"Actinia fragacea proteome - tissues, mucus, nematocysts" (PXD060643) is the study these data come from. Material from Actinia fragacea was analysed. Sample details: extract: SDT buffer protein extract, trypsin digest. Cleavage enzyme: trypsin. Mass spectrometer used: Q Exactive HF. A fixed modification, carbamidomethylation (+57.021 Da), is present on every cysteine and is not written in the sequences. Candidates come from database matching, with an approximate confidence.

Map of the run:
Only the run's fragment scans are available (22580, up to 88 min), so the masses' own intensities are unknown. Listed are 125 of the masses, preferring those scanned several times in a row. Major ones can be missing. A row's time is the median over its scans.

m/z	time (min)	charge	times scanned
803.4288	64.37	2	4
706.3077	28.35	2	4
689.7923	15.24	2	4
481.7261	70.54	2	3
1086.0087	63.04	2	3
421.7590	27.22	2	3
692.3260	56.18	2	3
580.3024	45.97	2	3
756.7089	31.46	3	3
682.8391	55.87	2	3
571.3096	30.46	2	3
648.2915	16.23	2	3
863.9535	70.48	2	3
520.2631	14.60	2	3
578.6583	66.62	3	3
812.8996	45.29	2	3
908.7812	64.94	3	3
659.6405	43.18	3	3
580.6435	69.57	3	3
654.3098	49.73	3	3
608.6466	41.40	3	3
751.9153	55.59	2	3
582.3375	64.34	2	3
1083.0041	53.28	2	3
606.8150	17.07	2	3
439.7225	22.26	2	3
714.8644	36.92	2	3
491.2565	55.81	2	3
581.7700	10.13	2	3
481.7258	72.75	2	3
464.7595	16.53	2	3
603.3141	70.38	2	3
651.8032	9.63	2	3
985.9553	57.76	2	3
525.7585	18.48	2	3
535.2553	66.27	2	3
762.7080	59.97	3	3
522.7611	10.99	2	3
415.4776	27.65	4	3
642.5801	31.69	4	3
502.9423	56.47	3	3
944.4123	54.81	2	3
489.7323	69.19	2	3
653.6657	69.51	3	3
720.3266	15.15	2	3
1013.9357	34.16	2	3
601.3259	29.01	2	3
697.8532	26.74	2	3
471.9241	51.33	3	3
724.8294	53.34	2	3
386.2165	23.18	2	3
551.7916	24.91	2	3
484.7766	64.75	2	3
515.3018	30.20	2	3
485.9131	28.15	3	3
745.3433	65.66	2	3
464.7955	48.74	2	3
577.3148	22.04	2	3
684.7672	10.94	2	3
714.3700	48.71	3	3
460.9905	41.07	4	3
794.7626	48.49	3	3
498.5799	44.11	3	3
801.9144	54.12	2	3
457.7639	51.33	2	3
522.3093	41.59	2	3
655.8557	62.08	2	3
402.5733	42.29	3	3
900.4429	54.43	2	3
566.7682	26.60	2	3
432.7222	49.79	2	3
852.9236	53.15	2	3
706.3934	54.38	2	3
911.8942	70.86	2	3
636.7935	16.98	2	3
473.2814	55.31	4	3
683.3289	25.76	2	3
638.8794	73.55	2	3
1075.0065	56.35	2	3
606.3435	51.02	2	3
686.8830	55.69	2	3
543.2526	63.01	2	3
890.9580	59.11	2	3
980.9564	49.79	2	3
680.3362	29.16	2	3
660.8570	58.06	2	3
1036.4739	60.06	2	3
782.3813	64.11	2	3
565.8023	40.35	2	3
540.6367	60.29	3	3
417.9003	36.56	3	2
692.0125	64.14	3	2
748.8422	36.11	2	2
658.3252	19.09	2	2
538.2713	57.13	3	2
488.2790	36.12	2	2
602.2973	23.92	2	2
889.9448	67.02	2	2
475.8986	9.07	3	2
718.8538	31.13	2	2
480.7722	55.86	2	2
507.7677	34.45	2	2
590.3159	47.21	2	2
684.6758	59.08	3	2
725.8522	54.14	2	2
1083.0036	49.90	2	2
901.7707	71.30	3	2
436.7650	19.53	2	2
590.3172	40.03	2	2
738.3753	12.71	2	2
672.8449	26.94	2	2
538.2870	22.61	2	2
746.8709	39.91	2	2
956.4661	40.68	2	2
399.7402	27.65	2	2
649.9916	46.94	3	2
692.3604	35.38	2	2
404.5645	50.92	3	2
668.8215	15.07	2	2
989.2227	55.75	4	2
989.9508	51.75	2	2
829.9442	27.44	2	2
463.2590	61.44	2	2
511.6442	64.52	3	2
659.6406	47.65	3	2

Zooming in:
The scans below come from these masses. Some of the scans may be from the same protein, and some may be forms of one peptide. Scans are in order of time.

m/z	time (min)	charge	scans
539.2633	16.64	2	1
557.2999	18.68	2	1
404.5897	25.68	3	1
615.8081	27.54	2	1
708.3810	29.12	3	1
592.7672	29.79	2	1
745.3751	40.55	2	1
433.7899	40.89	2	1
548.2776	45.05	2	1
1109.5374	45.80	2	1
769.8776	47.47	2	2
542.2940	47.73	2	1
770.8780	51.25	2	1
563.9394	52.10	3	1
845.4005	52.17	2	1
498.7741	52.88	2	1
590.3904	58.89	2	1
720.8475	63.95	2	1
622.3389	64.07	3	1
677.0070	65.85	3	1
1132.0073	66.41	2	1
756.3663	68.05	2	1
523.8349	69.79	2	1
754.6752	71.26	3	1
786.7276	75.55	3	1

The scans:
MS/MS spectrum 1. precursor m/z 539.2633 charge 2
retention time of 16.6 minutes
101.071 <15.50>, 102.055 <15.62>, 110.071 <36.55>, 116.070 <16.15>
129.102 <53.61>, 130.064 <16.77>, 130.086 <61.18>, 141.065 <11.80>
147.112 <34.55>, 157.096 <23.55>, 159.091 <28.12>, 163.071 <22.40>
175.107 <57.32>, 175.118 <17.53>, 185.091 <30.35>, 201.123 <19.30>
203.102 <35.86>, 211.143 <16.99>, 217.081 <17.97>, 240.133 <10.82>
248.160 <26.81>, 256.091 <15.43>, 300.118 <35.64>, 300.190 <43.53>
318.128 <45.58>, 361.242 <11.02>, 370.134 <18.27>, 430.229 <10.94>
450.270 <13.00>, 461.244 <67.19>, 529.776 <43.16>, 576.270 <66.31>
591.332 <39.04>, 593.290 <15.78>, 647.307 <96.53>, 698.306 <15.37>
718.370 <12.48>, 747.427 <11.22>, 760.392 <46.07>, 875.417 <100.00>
Peak identities:
- 175.118: y1 +R
- 461.244: y4 +ATN
- 576.270: y5 +D
- 647.307: y6 +A
- 760.392: y7 +L
- 875.417: y8 +D
- 203.102: b2 +TT
- 318.128: b3 +D
- 185.091: b2-H2O
- 300.118: b3-H2O
- 175.107: a2
- 217.081: TD internal
Call: TTDLADATNR
P(correct): 99%
Source protein: Beta-hexosaminidase (LOC116287940, A0A6P8HD84, Actinia tenebrosa)

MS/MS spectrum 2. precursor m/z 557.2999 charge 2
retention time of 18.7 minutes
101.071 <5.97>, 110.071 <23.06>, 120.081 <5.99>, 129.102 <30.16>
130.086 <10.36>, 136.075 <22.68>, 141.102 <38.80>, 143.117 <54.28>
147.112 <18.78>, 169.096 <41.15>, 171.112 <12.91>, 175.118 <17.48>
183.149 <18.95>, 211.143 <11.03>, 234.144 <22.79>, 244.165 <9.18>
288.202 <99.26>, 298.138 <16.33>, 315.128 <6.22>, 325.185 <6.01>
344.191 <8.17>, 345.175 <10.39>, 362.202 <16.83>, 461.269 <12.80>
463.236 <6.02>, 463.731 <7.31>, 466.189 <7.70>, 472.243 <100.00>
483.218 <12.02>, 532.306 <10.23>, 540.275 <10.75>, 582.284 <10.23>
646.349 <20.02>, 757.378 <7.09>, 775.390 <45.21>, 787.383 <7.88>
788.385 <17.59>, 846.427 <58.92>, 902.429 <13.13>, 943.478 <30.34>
Peak identities:
- 147.112: y1 +K
- 234.144: y2 +S
- 362.202: y3 +Q
- 461.269: y4 +V
- 532.306: y5 +A
- 646.349: y6 +N
- 775.390: y7 +E
- 846.427: y8 +A
- 943.478: y9 +P
- 472.243: y9(2+)
- 171.112: b2 +GI
- 582.284: b6
- 129.102: y1-H2O
- 130.086: y1-NH3
- 344.191: y3-H2O
- 345.175: y3-NH3
- 757.378: y7-H2O
- 463.236: y9-H2O(2+)
- 463.731: y9-NH3(2+)
- 143.117: a2
- 141.102: PA-CO internal
- 169.096: PA internal
- 183.149: IP-CO internal
- 211.143: IP internal
- 298.138: PAE internal
- 315.128: AEN internal
- 483.218: PAENA internal
- 101.071: Q immonium
Call: GIPAENAVQSK
P(correct): 99%
Source protein: Beta-hexosaminidase (LOC116287940, A0A6P8HD84, Actinia tenebrosa)

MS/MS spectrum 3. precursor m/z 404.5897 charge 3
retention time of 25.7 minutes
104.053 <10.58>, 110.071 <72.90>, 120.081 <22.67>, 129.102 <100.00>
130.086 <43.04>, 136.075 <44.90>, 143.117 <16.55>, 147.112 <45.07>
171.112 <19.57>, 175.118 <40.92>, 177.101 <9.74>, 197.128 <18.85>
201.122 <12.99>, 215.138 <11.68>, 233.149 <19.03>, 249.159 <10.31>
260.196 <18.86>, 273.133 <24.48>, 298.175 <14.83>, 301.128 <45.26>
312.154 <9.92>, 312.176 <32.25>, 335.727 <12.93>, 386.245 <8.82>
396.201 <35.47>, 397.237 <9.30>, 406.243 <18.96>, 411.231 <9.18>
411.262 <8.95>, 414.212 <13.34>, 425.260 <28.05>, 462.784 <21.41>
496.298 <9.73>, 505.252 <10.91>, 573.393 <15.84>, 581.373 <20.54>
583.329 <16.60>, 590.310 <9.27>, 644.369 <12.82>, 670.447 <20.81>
Peak identities:
- 147.112: y1 +K
- 260.196: y2 +L
- 573.393: y5 +SII
- 670.447: y6 +P
- 335.727: y6(2+)
- 301.128: b2 +HY
- 414.212: b3 +L
- 129.102: y1-H2O
- 130.086: y1-NH3
- 396.201: b3-H2O
- 411.231: b7-H2O(2+)
- 273.133: a2
- 201.122: SI internal
- 298.175: PSI internal
- 110.071: H immonium
- 136.075: Y immonium
Call: HYLKPSIILK
P(correct): 99%
Source protein: Beta-hexosaminidase (LOC116287940, A0A6P8HD84, Actinia tenebrosa)

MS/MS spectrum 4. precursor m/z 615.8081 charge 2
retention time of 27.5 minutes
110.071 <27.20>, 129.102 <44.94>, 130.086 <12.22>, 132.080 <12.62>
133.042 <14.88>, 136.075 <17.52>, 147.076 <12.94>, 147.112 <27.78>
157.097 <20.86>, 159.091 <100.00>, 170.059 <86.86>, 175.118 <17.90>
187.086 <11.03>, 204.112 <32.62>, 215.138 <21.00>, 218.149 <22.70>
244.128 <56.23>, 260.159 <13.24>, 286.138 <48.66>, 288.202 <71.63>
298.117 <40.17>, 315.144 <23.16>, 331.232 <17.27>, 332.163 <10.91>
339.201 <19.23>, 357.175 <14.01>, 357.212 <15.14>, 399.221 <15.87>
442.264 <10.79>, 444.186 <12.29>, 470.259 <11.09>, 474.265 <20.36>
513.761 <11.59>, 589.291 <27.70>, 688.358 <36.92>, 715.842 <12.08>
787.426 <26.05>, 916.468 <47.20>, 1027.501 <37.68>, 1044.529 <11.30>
Peak identities:
- 147.112: y1 +K
- 474.265: y4 +NNV
- 589.291: y5 +D
- 688.358: y6 +V
- 787.426: y7 +V
- 916.468: y8 +E
- 1044.529: y9 +Q
- 315.144: b2 +WQ
- 444.186: b3 +E
- 129.102: y1-H2O
- 130.086: y1-NH3
- 1027.501: y9-NH3
- 513.761: y9-H2O(2+)
- 298.117: b2-NH3
- 357.175: QEV internal
- 159.091: W immonium
Call: WQEVVDNNVK
P(correct): 99%
Source protein: Beta-hexosaminidase (LOC116287940, A0A6P8HD84, Actinia tenebrosa)

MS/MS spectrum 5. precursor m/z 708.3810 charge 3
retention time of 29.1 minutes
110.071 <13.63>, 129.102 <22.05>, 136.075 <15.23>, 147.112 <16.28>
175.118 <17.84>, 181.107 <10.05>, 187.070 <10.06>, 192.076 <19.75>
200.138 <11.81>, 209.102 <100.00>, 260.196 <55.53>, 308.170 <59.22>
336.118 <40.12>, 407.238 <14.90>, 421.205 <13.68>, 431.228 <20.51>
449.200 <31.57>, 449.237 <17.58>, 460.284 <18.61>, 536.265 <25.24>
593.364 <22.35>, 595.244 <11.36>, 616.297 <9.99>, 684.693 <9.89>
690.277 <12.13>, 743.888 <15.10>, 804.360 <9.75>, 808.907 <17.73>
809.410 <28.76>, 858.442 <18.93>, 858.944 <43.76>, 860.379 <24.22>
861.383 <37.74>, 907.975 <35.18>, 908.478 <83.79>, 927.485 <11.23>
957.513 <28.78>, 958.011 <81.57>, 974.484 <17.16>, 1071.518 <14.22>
Peak identities: no ion series assigned
Call: unidentified

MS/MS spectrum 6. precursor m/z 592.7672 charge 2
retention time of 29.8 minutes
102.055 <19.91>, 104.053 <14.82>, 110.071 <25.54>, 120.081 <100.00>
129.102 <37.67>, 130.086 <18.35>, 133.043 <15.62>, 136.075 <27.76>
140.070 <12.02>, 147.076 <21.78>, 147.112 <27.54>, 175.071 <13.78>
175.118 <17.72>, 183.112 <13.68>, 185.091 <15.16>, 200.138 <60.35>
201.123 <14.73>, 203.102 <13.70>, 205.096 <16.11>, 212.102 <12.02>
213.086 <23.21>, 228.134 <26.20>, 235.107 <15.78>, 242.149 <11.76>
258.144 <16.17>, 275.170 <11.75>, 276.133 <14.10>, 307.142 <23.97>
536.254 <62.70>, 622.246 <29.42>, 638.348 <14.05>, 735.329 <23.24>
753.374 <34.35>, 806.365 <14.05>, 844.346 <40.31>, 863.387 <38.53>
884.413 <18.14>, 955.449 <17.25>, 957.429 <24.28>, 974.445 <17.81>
Peak identities:
- 147.112: y1 +K
- 307.142: y2 +C
- 622.246: y5 +ADE
- 735.329: y6 +L
- 806.365: y7 +A
- 863.387: y8 +G
- 175.071: b2 +SS
- 129.102: y1-H2O
- 130.086: y1-NH3
- 147.076: a2
- 242.149: GAL internal
- 276.133: FGA internal
- 102.055: E immonium
- 120.081: F immonium
- 133.043: C(cam) immonium
Call: SSFGALADECK
P(correct): 99%
Source protein: Prosaposin-like (LOC116298099, A0A6P8I3B0, Actinia tenebrosa)

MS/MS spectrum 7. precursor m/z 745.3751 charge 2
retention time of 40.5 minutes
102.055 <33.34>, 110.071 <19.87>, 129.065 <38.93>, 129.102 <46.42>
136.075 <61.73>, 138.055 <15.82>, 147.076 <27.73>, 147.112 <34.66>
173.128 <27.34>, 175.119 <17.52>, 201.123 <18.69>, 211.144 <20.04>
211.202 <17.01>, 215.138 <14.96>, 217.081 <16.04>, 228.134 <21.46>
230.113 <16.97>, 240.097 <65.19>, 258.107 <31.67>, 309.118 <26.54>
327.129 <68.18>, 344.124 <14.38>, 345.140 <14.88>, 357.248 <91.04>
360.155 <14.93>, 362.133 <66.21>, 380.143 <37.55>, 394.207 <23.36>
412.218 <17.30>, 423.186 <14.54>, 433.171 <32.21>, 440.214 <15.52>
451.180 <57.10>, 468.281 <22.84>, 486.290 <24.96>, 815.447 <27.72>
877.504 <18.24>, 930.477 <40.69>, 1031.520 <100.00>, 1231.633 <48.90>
Peak identities:
- 147.112: y1 +K
- 357.248: y3 +PL
- 486.290: y4 +E
- 815.447: y7 +SEI
- 930.477: y8 +D
- 1031.520: y9 +T
- 1231.633: y11 +SI
- 258.107: b2 +EQ
- 345.140: b3 +S
- 129.102: y1-H2O
- 468.281: y4-H2O
- 240.097: b2-H2O
- 327.129: b3-H2O
- 440.214: b4-H2O
- 102.055: a1
- 230.113: a2
- 173.128: SI-CO internal
- 201.123: SI internal
- 211.144: PL internal
- 215.138: IT internal
- 217.081: TD internal
Call: EQSITDSEIEPLK with an M+1 precursor
P(correct): 99%
Source protein: TRAF3-interacting protein 1 (LOC116295474, A0A6P8HRY7, Actinia tenebrosa)

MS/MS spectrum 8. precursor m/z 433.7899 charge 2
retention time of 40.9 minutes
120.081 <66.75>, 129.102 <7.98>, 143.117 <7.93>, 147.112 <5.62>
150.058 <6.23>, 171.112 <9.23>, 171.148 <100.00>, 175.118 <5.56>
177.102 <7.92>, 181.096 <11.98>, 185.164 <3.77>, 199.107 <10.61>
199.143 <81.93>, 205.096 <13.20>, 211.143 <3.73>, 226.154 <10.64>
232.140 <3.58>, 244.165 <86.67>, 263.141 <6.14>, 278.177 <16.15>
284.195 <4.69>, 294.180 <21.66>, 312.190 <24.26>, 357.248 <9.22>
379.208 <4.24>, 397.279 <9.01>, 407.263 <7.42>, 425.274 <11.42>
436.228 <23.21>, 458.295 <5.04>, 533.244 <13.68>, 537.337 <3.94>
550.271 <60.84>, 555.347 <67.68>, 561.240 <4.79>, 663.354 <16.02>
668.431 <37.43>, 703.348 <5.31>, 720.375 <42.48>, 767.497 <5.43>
Peak identities:
- 147.112: y1 +K
- 244.165: y2 +P
- 357.248: y3 +I
- 458.295: y4 +T
- 555.347: y5 +P
- 278.177: y5(2+)
- 668.431: y6 +I
- 767.497: y7 +V
- 199.143: b2 +VV
- 129.102: y1-H2O
- 226.154: y2-H2O
- 537.337: y5-H2O
- 171.148: a2
- 425.274: precursor-NH3(2+)
- 171.112: PT-CO internal
- 181.096: PT-H2O internal
- 199.107: PT internal
- 211.143: IP internal
- 294.180: IPT-H2O internal
- 312.190: IPT internal
Call: VVIPTIPK
P(correct): 99%
Source protein: Uncharacterized protein LOC116307656 (LOC116307656, A0A6P8J2K8, Actinia tenebrosa)

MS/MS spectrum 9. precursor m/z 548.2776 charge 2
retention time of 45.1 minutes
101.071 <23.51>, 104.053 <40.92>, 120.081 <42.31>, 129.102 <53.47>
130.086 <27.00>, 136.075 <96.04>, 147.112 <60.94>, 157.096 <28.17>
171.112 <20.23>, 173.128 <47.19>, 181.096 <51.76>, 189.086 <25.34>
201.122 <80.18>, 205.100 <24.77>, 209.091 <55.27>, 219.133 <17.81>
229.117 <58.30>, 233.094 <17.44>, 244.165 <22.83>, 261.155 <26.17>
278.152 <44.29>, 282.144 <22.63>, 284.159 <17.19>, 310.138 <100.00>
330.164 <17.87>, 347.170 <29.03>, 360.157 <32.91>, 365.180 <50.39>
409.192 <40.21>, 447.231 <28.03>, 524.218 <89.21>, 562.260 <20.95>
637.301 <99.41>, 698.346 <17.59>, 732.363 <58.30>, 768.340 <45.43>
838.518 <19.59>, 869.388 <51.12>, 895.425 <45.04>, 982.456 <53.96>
Peak identities:
- 147.112: y1 +K
- 261.155: y2 +N
- 447.231: y3 +W
- 562.260: y4 +D
- 732.363: y6 +GL
- 895.425: y7 +Y
- 982.456: y8 +S
- 201.122: b2 +IS
- 129.102: y1-H2O
- 130.086: y1-NH3
- 173.128: a2
- 136.075: Y immonium
Call: ISYGLDWNK
P(correct): 99%
Source protein: Beta-hexosaminidase (LOC116287940, A0A6P8HD84, Actinia tenebrosa)

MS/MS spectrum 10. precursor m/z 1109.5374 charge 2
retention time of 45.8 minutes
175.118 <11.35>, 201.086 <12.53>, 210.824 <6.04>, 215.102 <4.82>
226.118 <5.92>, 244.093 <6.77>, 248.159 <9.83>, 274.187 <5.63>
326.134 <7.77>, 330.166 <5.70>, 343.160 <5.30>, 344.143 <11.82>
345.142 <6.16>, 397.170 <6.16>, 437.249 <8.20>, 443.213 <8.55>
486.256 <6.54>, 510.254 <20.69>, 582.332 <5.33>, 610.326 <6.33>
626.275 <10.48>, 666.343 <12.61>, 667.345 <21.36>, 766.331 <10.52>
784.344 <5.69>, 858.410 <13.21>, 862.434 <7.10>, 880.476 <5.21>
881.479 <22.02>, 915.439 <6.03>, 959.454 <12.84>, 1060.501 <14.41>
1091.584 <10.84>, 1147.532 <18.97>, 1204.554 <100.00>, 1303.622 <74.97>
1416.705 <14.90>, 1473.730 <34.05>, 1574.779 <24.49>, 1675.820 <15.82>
Peak identities:
- 175.118: y1 +R
- 274.187: y2 +V
- 437.249: y3 +Y
- 858.410: y7
- 959.454: y8 +T
- 1060.501: y9 +T
- 1147.532: y10 +S
- 1204.554: y11 +G
- 1303.622: y12 +V
- 1416.705: y13 +I
- 1473.730: y14 +G
- 1574.779: y15 +T
- 1675.820: y16 +T
- 201.086: b2 +EA
- 915.439: b9
- 397.170: b4-H2O
- 626.275: b6-H2O
- 784.344: b8-H2O
- 215.102: VD internal
- 244.093: DQ internal
- 343.160: VDQ internal
- 345.142: DQT internal
Call: EAVDQTTGIVGSTTGSNYYVR
P(correct): 99%
Source protein: 26S proteasome regulatory subunit 6B (LOC116303493, A0A6P8IRN0, Actinia tenebrosa)

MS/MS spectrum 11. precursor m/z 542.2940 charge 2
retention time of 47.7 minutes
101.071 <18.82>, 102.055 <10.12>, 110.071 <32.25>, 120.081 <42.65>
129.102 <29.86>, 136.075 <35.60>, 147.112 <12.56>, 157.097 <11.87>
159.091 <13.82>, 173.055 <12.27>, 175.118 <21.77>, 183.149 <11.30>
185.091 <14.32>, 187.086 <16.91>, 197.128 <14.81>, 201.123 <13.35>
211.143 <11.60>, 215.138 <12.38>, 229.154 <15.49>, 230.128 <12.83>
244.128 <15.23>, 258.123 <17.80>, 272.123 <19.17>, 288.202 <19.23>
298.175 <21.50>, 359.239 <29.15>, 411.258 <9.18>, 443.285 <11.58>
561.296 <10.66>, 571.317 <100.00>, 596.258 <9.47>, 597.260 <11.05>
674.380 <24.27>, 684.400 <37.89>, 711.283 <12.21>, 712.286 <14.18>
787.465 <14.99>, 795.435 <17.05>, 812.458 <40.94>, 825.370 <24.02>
Peak identities:
- 175.118: y1 +R
- 359.239: y3 +IA
- 571.317: y5 +PD
- 684.400: y6 +L
- 812.458: y7 +Q
- 173.055: b2 +DG
- 272.123: b3 +V
- 795.435: y7-NH3
- 244.128: a3
- 101.071: Q immonium
Call: DGVQLPDIAR
P(correct): 99%
Source protein: DBH-like monooxygenase protein 1 homolog isoform X1 (LOC116305630, A0A6P8J0I7, Actinia tenebrosa)

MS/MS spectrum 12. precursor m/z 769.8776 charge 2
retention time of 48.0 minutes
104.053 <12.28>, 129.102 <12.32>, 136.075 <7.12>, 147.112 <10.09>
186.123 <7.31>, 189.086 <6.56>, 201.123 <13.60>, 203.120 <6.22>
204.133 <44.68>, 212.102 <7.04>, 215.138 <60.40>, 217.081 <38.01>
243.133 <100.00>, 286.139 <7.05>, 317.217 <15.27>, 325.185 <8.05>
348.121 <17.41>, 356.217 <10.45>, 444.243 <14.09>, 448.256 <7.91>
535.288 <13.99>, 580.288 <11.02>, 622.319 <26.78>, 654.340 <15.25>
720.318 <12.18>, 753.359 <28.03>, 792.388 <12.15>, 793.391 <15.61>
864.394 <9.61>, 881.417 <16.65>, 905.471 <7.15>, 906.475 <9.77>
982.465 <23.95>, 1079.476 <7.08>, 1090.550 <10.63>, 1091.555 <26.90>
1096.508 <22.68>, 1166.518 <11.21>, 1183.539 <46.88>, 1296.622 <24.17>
Peak identities:
- 147.112: y1 +K
- 204.133: y2 +G
- 317.217: y3 +I
- 448.256: y4 +M
- 535.288: y5 +S
- 622.319: y6 +S
- 753.359: y7 +M
- 881.417: y8 +Q
- 982.465: y9 +T
- 1096.508: y10 +N
- 1183.539: y11 +S
- 1296.622: y12 +L
- 243.133: b2 +LE
- 356.217: b3 +L
- 129.102: y1-H2O
- 186.123: y2-H2O
- 864.394: y8-NH3
- 1079.476: y10-NH3
- 1166.518: y11-NH3
- 215.138: a2
- 201.123: LS internal
- 104.053: M immonium
Call: LELSNTQMSSMIGK
P(correct): 99%
Source protein: Tropomodulin-1-like (LOC116299878, A0A6P8IEN3, Actinia tenebrosa)

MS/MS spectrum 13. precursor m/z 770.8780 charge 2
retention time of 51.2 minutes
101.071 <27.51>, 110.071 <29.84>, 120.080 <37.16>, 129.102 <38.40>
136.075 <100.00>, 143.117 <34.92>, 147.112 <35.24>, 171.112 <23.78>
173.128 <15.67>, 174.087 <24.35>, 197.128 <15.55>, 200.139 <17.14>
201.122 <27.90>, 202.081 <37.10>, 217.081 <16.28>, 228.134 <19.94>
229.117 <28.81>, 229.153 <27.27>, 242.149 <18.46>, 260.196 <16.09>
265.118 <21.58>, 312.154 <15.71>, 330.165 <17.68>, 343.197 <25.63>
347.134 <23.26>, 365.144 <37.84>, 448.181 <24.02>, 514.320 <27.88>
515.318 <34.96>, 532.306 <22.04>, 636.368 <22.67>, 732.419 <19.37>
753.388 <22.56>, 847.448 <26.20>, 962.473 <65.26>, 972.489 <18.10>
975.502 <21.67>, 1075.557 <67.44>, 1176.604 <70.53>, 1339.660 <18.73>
Peak identities:
- 147.112: y1 +K
- 260.196: y2 +L
- 532.306: y5 +SNA
- 732.419: y7 +SL
- 847.448: y8 +D
- 962.473: y9 +D
- 1075.557: y10 +L
- 1176.604: y11 +T
- 1339.660: y12 +Y
- 202.081: b2 +NS
- 365.144: b3 +Y
- 129.102: y1-H2O
- 347.134: b3-H2O
- 448.181: b4-H2O
- 174.087: a2
- 173.128: SL-CO internal
- 201.122: SL internal
- 229.117: LD internal
- 265.118: YT internal
- 312.154: TLD-H2O internal
- 330.165: TLD internal
- 136.075: Y immonium
Call: NSYTLDDSLSNALK
P(correct): 99%
Source protein: Uncharacterized protein LOC116307656 (LOC116307656, A0A6P8J2K8, Actinia tenebrosa)

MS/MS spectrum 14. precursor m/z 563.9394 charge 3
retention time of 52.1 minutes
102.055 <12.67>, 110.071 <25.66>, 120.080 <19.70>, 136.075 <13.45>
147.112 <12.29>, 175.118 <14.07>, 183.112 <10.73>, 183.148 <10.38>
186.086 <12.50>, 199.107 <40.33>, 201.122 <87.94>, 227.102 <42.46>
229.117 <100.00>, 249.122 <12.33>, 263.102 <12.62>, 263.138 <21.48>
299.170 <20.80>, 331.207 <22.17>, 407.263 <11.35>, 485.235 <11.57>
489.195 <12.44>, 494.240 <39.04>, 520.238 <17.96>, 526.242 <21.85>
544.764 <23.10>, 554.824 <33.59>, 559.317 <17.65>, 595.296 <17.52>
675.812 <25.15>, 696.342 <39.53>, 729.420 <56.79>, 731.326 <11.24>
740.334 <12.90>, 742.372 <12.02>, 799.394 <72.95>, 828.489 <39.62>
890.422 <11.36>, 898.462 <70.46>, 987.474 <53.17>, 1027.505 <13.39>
Peak identities:
- 175.118: y1 +R
- 595.296: y4 +FSW
- 696.342: y5 +T
- 890.422: y7 +GH
- 987.474: y8 +P
- 494.240: y8(2+)
- 544.764: y9(2+) +T
- 675.812: y11(2+) +FD
- 740.334: y12(2+) +E
- 526.242: y13(3+) +P
- 485.235: y8-H2O(2+)
- 731.326: y12-H2O(2+)
- 183.148: a2
- 489.195: PEFD internal
- 102.055: E immonium
- 110.071: H immonium
- 120.080: F immonium
Call: IPEFDTPGHTFSWR
P(correct): 99%
Source protein: Beta-hexosaminidase (LOC116287940, A0A6P8HD84, Actinia tenebrosa)

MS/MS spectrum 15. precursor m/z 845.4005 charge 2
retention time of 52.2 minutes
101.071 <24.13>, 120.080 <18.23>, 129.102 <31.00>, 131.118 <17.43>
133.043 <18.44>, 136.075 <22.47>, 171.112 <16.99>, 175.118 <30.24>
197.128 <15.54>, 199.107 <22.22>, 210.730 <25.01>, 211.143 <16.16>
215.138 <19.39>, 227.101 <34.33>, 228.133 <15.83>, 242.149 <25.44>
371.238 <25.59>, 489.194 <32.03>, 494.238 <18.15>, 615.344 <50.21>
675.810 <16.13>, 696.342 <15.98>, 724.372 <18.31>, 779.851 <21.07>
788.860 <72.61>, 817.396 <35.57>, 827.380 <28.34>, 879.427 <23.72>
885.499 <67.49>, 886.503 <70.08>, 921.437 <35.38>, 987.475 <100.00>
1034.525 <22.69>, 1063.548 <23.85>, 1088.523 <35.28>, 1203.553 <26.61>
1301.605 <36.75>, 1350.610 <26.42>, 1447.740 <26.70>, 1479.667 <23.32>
The same neutral mass as scan 14, in a different charge state and at about the same time. Recurring here: that scan's y1, y5, y8, y8(2+) and y11(2+).
Peak identities:
- 175.118: y1 +R
- 696.342: y5
- 987.475: y8 +PGH
- 494.238: y8(2+)
- 1088.523: y9 +T
- 1203.553: y10 +D
- 1350.610: y11 +F
- 675.810: y11(2+)
- 1479.667: y12 +E
- 788.860: y13(2+) +P
- 211.143: b2 +IP
- 779.851: y13-H2O(2+)
- 489.194: PEFD internal
- 120.080: F immonium
Call: IPEFDTPGHTFSWR
P(correct): 99%
Source protein: Beta-hexosaminidase (LOC116287940, A0A6P8HD84, Actinia tenebrosa)

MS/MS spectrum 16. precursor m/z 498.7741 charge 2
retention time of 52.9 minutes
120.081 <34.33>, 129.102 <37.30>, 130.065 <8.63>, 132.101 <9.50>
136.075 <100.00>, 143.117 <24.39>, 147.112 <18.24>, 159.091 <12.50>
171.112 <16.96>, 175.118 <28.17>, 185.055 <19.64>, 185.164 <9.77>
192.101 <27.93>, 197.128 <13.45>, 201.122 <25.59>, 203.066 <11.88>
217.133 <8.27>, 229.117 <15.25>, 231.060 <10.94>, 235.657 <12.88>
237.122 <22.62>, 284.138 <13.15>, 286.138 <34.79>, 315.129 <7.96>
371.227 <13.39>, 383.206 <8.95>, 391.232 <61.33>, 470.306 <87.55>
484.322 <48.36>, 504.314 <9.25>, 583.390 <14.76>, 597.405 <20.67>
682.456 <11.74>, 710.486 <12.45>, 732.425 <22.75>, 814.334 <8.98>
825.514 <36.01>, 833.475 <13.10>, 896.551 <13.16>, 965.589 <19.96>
Peak identities:
- 147.112: y1 +K
- 391.232: y3 +PF
- 504.314: y4 +L
- 732.425: y6 +DL
- 833.475: y7 +T
- 129.102: y1-H2O
- 237.122: a2
- 120.081: F immonium
- 136.075: Y immonium
Call: YTDLLPFK
P(correct): 99%
Source protein: Uncharacterized protein LOC116289561 (LOC116289561, A0A6P8HIH1, Actinia tenebrosa)
Looks chimeric with: DDDGKPWVLPVVR (3+), giving y1 175.118, b2 231.060, y4 470.306, y5 583.390, y6 682.456, b7 814.334, y8 965.589

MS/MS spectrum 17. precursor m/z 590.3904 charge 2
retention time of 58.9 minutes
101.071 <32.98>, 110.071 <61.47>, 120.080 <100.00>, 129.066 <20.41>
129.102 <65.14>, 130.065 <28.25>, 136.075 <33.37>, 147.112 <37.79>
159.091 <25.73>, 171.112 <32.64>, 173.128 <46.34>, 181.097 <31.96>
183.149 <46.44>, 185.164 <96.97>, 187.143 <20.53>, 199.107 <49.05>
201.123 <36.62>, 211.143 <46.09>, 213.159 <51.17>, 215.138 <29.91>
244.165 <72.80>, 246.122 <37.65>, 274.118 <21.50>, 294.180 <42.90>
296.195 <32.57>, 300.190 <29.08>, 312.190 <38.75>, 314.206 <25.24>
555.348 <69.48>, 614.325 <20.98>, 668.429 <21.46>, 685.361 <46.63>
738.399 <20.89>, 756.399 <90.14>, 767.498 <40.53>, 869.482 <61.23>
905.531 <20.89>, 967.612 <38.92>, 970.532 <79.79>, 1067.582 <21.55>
Relative to scan 8, the neutral mass is about 313.20 Da heavier. The peaks in common include that scan's y1, y2, y5, y6 and y7.
Peak identities:
- 147.112: y1 +K
- 244.165: y2 +P
- 555.348: y5 +PTI
- 668.429: y6 +I
- 767.498: y7 +V
- 967.612: y9 +TV
- 213.159: b2 +VI
- 314.206: b3 +T
- 129.102: y1-H2O
- 296.195: b3-H2O
- 185.164: a2
- 294.180: IPT-H2O internal
- 300.190: TVV internal
- 312.190: IPT internal
Call: VITVVIPTIPK
P(correct): 99%
Source protein: Uncharacterized protein LOC116307656 (LOC116307656, A0A6P8J2K8, Actinia tenebrosa)

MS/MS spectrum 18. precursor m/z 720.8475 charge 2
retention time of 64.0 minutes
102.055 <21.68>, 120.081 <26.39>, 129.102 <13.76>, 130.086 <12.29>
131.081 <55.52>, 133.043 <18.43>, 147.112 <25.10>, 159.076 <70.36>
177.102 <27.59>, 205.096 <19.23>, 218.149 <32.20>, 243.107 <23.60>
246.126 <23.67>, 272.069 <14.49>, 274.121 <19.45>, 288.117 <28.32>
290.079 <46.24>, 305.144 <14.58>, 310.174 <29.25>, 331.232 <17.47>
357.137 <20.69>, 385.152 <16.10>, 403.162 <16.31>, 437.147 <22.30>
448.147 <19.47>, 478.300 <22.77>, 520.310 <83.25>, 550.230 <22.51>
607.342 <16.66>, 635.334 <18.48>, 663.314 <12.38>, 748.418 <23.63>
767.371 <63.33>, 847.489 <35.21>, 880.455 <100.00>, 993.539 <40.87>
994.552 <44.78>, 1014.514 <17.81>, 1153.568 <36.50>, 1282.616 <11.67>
Peak identities:
- 147.112: y1 +K
- 218.149: y2 +A
- 331.232: y3 +I
- 478.300: y4 +F
- 607.342: y5 +E
- 767.371: y6 +C
- 880.455: y7 +L
- 993.539: y8 +I
- 1153.568: y9 +C
- 1282.616: y10 +E
- 159.076: b2 +SA
- 288.117: b3 +E
- 448.147: b4 +C
- 129.102: y1-H2O
- 130.086: y1-NH3
- 131.081: a2
- 246.126: CI-CO internal
- 272.069: EC-H2O internal
- 274.121: CI internal
- 290.079: EC internal
- 385.152: ECI-H2O internal
- 403.162: ECI internal
- 437.147: CEF internal
- 550.230: LCEF internal
- 102.055: E immonium
- 120.081: F immonium
- 133.043: C(cam) immonium
Call: SAECILCEFIAK
P(correct): 99%
Source protein: Prosaposin-like (LOC116298099, A0A6P8I3B0, Actinia tenebrosa)

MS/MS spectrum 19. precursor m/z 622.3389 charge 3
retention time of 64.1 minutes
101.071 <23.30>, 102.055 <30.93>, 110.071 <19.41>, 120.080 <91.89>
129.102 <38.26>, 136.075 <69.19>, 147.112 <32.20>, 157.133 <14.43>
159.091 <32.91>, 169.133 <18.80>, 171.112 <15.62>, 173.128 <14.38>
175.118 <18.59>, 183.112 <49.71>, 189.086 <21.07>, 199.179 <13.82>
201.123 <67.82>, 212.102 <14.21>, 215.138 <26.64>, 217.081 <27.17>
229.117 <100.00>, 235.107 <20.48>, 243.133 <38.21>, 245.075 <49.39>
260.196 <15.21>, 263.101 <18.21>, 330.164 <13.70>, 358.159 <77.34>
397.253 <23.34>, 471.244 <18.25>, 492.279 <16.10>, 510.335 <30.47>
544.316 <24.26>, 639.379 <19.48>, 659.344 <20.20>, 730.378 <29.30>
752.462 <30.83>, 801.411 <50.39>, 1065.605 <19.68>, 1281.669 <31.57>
Peak identities:
- 147.112: y1 +K
- 260.196: y2 +L
- 397.253: y3 +H
- 510.335: y4 +L
- 639.379: y5 +E
- 752.462: y6 +L
- 1065.605: y9 +ANQ
- 1281.669: y11 +SE
- 229.117: b2 +LD
- 358.159: b3 +E
- 471.244: b4 +L
- 129.102: y1-H2O
- 201.123: a2
- 330.164: a3
- 101.071: Q immonium
- 102.055: E immonium
- 110.071: H immonium
Call: LDELLSEANQLELHLK
P(correct): 99%
Source protein: Uncharacterized protein LOC116288595 (LOC116288595, A0A6P8HF64, Actinia tenebrosa)
Looks chimeric with: TDVMPNFYVAADGLQAR (3+), giving y1 175.118, b2 217.081, y5 544.316, y6 659.344, y7 730.378, y8 801.411

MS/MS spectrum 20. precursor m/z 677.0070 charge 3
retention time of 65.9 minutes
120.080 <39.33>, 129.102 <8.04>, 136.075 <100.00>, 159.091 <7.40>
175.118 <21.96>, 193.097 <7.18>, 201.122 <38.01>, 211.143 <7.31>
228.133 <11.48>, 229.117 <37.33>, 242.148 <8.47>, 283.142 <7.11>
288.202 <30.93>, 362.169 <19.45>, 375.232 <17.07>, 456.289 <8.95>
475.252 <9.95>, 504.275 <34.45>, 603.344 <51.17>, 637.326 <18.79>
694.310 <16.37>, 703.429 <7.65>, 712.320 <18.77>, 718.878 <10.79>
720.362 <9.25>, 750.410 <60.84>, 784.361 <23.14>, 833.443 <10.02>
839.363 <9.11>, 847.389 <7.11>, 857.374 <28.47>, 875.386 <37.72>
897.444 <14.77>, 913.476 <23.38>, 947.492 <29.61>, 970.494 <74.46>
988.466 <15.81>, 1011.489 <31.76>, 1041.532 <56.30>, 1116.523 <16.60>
Peak identities: no ion series assigned
Call: no peptide assigned

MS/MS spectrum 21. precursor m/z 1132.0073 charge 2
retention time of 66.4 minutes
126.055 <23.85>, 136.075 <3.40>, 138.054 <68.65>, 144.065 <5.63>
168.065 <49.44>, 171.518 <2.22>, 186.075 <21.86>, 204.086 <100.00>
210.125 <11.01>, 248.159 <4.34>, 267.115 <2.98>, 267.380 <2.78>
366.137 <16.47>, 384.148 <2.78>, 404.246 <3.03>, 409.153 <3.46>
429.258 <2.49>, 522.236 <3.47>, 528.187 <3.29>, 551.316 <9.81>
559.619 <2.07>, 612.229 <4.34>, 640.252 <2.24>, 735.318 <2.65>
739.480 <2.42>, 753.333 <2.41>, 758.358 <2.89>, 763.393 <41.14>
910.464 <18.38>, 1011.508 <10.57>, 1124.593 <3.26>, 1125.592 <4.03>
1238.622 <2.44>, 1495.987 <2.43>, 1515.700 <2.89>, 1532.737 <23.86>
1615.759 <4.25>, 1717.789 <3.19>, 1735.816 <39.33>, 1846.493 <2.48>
Peak identities:
- 248.159: y2 +TK
- 404.246: y4 +GV
- 551.316: y5 +F
- 763.393: y7 +PD
- 910.464: y8 +F
- 1011.508: y9 +T
- 1124.593: y10 +L
- 409.153: b3 +YMN
- 522.236: b4 +L
- 267.115: a2
- 138.054: HexNAc fragment oxonium
- 144.065: HexNAc fragment oxonium
- 168.065: HexNAc-2H2O oxonium
- 186.075: HexNAc-H2O oxonium
- 204.086: HexNAc oxonium
- 366.137: HexHexNAc oxonium
- 528.187: Hex2HexNAc oxonium
- 1532.737: Y0
- 1735.816: Y1
- 136.075: Y immonium
- 1125.592: y10 M+1
Call: YMN[+730.2644]LTFPDFGVTK
P(correct): 90%
Source protein: Beta-hexosaminidase (LOC116287940, A0A6P8HD84, Actinia tenebrosa)

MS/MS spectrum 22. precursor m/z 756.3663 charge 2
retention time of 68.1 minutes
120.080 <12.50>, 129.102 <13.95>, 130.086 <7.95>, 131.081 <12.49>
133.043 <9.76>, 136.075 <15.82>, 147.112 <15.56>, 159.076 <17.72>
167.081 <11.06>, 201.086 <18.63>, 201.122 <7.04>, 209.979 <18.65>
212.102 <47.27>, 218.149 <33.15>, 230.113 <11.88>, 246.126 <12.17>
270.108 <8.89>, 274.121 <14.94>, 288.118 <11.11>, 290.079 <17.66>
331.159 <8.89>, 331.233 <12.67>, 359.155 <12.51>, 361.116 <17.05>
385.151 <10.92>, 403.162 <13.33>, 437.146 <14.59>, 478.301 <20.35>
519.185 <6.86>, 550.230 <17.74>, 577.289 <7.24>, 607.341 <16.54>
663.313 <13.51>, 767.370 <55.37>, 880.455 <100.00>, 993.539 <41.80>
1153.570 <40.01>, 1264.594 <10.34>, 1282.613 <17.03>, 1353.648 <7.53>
Against scan 18, the neutral mass is about 71.04 Da heavier. The peaks in common include that scan's y3, y4, y5, y6, y7, y8, y9 and y10. Moved by the same mass: that scan's b2 to 230.113 (b3 here), b3 to 359.155 (b4 here), b4 to 519.185 (b5 here).
Peak identities:
- 147.112: y1 +K
- 218.149: y2 +A
- 331.233: y3 +I
- 478.301: y4 +F
- 607.341: y5 +E
- 767.370: y6 +C
- 880.455: y7 +L
- 993.539: y8 +I
- 1153.570: y9 +C
- 577.289: y9(2+)
- 1282.613: y10 +E
- 1353.648: y11 +A
- 159.076: b2 +AS
- 230.113: b3 +A
- 359.155: b4 +E
- 519.185: b5 +C
- 129.102: y1-H2O
- 130.086: y1-NH3
- 201.122: y2-NH3
- 1264.594: y10-H2O
- 212.102: b3-H2O
- 131.081: a2
- 331.159: a4
- 201.086: AE internal
- 246.126: CI-CO internal
- 270.108: SAE-H2O internal
- 274.121: CI internal
- 288.118: SAE internal
- 290.079: EC internal
- 361.116: AEC internal
- 385.151: ECI-H2O internal
- 403.162: ECI internal
- 437.146: CEF internal
- 550.230: LCEF internal
- 120.080: F immonium
- 133.043: C(cam) immonium
Call: ASAECILCEFIAK
P(correct): 99%
Source protein: Prosaposin-like (LOC116298099, A0A6P8I3B0, Actinia tenebrosa)

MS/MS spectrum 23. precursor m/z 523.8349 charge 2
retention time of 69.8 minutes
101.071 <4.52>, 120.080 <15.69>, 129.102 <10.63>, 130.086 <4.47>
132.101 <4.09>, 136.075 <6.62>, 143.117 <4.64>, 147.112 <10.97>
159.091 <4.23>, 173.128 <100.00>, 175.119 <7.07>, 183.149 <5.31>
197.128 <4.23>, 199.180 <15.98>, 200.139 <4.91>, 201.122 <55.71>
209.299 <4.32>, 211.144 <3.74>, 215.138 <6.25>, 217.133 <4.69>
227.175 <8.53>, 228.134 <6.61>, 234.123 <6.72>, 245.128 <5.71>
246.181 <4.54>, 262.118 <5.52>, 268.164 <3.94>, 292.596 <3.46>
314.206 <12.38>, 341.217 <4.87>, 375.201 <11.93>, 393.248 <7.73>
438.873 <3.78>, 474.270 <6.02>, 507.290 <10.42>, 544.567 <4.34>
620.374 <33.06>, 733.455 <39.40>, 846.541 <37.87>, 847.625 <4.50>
Peak identities:
- 147.112: y1 +K
- 246.181: y2 +V
- 393.248: y3 +F
- 507.290: y4 +N
- 620.374: y5 +L
- 733.455: y6 +L
- 846.541: y7 +L
- 201.122: b2 +SL
- 314.206: b3 +L
- 129.102: y1-H2O
- 130.086: y1-NH3
- 173.128: a2
- 199.180: LL-CO internal
- 200.139: LN-CO internal
- 227.175: LL internal
- 228.134: LN internal
- 234.123: NF-CO internal
- 262.118: NF internal
- 341.217: LLN internal
- 375.201: LNF internal
- 474.270: LNFV internal
- 120.080: F immonium
Call: SLLLLNFVK
P(correct): 75%
Other candidates: SILLLNFVK - 25%
Source protein: DBH-like monooxygenase protein 1 homolog isoform X1 (LOC116305630, A0A6P8J0I7, Actinia tenebrosa)

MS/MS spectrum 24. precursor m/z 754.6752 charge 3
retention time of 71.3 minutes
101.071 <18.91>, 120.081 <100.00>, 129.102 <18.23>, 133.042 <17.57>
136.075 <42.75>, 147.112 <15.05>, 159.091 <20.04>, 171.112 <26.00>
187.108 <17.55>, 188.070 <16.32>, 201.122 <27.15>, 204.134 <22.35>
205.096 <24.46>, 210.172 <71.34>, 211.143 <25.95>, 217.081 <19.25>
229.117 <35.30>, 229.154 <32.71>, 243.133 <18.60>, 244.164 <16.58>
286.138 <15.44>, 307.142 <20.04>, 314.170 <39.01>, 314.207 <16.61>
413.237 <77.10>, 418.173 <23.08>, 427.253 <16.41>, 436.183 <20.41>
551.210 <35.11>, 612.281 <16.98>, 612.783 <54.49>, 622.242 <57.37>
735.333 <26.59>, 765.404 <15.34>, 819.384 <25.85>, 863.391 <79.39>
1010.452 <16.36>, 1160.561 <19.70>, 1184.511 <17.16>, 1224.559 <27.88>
Against scan 6, the neutral mass is about 1077.48 Da heavier. Shared peaks include scan 6's y1, y2, y5, y6 and y8.
Peak identities:
- 147.112: y1 +K
- 307.142: y2 +C
- 436.183: y3 +E
- 551.210: y4 +D
- 622.242: y5 +A
- 735.333: y6 +L
- 863.391: y8 +GA
- 1010.452: y9 +F
- 1184.511: y11 +SS
- 229.117: b2 +VE
- 286.138: b3 +G
- 819.384: b7
- 129.102: y1-H2O
- 418.173: y3-H2O
- 201.122: a2
- 205.096: FG internal
- 243.133: LE internal
- 101.071: Q immonium
- 120.081: F immonium
- 133.042: C(cam) immonium
- 136.075: Y immonium
Call: VEGYLEQVCSSFGALADECK
P(correct): 99%
Source protein: Prosaposin-like (LOC116298099, A0A6P8I3B0, Actinia tenebrosa)

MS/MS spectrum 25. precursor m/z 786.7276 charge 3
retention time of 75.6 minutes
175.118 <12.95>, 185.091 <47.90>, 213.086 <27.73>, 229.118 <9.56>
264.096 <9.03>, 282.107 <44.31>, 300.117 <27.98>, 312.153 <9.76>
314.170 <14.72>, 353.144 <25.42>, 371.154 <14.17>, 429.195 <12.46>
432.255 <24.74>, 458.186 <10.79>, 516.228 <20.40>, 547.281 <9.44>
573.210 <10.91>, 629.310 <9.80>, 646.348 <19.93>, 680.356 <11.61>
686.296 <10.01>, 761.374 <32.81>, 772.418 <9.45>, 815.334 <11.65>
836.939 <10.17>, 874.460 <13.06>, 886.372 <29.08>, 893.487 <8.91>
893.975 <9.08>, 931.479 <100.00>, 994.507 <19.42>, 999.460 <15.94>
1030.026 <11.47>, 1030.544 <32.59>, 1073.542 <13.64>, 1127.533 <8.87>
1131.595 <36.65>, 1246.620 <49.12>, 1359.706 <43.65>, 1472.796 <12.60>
Peak identities:
- 175.118: y1 +R
- 432.255: y3 +KE
- 547.281: y4 +D
- 646.348: y5 +V
- 761.374: y6 +D
- 874.460: y7 +I
- 931.479: y8 +G
- 1030.544: y9 +V
- 1131.595: y10 +T
- 1246.620: y11 +D
- 1359.706: y12 +L
- 680.356: y12(2+)
- 1472.796: y13 +I
- 772.418: y14(2+) +A
- 836.939: y15(2+) +E
- 893.487: y16(2+) +I
- 994.507: y18(2+) +SD
- 1030.026: y19(2+) +A
- 1073.542: y20(2+) +S
- 213.086: b2 +DP
- 300.117: b3 +S
- 371.154: b4 +A
- 458.186: b5 +S
- 573.210: b6 +D
- 686.296: b7 +I
- 815.334: b8 +E
- 886.372: b9 +A
- 999.460: b10 +I
- 282.107: b3-H2O
- 353.144: b4-H2O
- 185.091: a2
- 229.118: DI internal
- 314.170: IEA internal
- 429.195: DIEA internal
Call: DPSASDIEAILDTVGIDVDKER
P(correct): 98%
Source protein: Large ribosomal subunit protein P2 (LOC116290375, A0A6P8HDX6, Actinia tenebrosa)

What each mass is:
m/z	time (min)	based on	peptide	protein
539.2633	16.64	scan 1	TTDLADATNR	Beta-hexosaminidase (A0A6P8HD84)
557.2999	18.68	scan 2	GIPAENAVQSK	Beta-hexosaminidase (A0A6P8HD84)
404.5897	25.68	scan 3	HYLKPSIILK	Beta-hexosaminidase (A0A6P8HD84)
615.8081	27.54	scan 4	WQEVVDNNVK	Beta-hexosaminidase (A0A6P8HD84)
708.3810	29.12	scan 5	no label	-
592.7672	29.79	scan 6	SSFGALADECK	Prosaposin-like (A0A6P8I3B0)
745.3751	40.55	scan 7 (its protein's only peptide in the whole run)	EQSITDSEIEPLK with an M+1 precursor	TRAF3-interacting protein 1 (A0A6P8HRY7) (rests on one peptide)
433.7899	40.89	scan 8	VVIPTIPK	Uncharacterized protein LOC116307656 (A0A6P8J2K8)
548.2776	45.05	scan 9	ISYGLDWNK	Beta-hexosaminidase (A0A6P8HD84)
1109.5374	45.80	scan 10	EAVDQTTGIVGSTTGSNYYVR	26S proteasome regulatory subunit 6B (A0A6P8IRN0)
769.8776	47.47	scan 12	LELSNTQMSSMIGK	Tropomodulin-1-like (A0A6P8IEN3)
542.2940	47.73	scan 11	DGVQLPDIAR	DBH-like monooxygenase protein 1 homolog isoform X1 (A0A6P8J0I7)
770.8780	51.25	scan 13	NSYTLDDSLSNALK	Uncharacterized protein LOC116307656 (A0A6P8J2K8)
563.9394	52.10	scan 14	IPEFDTPGHTFSWR	Beta-hexosaminidase (A0A6P8HD84)
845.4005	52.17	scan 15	IPEFDTPGHTFSWR	Beta-hexosaminidase (A0A6P8HD84)
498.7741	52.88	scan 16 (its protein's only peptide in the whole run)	YTDLLPFK	Uncharacterized protein LOC116289561 (A0A6P8HIH1) (rests on one peptide)
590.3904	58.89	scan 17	VITVVIPTIPK	Uncharacterized protein LOC116307656 (A0A6P8J2K8)
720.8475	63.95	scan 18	SAECILCEFIAK	Prosaposin-like (A0A6P8I3B0)
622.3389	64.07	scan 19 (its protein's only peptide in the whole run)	LDELLSEANQLELHLK	Uncharacterized protein LOC116288595 (A0A6P8HF64) (rests on one peptide)
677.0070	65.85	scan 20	no label	-
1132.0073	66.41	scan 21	YMN[+730.2644]LTFPDFGVTK	Beta-hexosaminidase (A0A6P8HD84)
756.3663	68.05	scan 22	ASAECILCEFIAK	Prosaposin-like (A0A6P8I3B0)
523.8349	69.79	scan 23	SLLLLNFVK (I or L uncertain)	DBH-like monooxygenase protein 1 homolog isoform X1 (A0A6P8J0I7)
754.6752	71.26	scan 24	VEGYLEQVCSSFGALADECK	Prosaposin-like (A0A6P8I3B0)
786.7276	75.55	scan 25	DPSASDIEAILDTVGIDVDKER	Large ribosomal subunit protein P2 (A0A6P8HDX6)

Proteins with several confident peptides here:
- Scans 1, 2, 3, 4, 9, 14, 15 and 21: 7 peptides of Beta-hexosaminidase (LOC116287940, A0A6P8HD84, Actinia tenebrosa). These scans cover residues 93-105, 198-207, 273-286, 392-401, 440-448, 505-514 and 526-536 of its 547 residues.
- Scans 6, 18, 22 and 24: 4 peptides of Prosaposin-like (LOC116298099, A0A6P8I3B0, Actinia tenebrosa). These scans cover residues 86-105 and 176-188 of its 398 residues.
- Scans 8, 13 and 17: 3 peptides of Uncharacterized protein LOC116307656 (LOC116307656, A0A6P8J2K8, Actinia tenebrosa). These scans cover residues 254-264 and 277-290 of its 351 residues.
- Scans 11 and 23: 2 peptides of DBH-like monooxygenase protein 1 homolog isoform X1 (LOC116305630, A0A6P8J0I7, Actinia tenebrosa). These scans cover residues 170-178 and 411-420 of its 617 residues.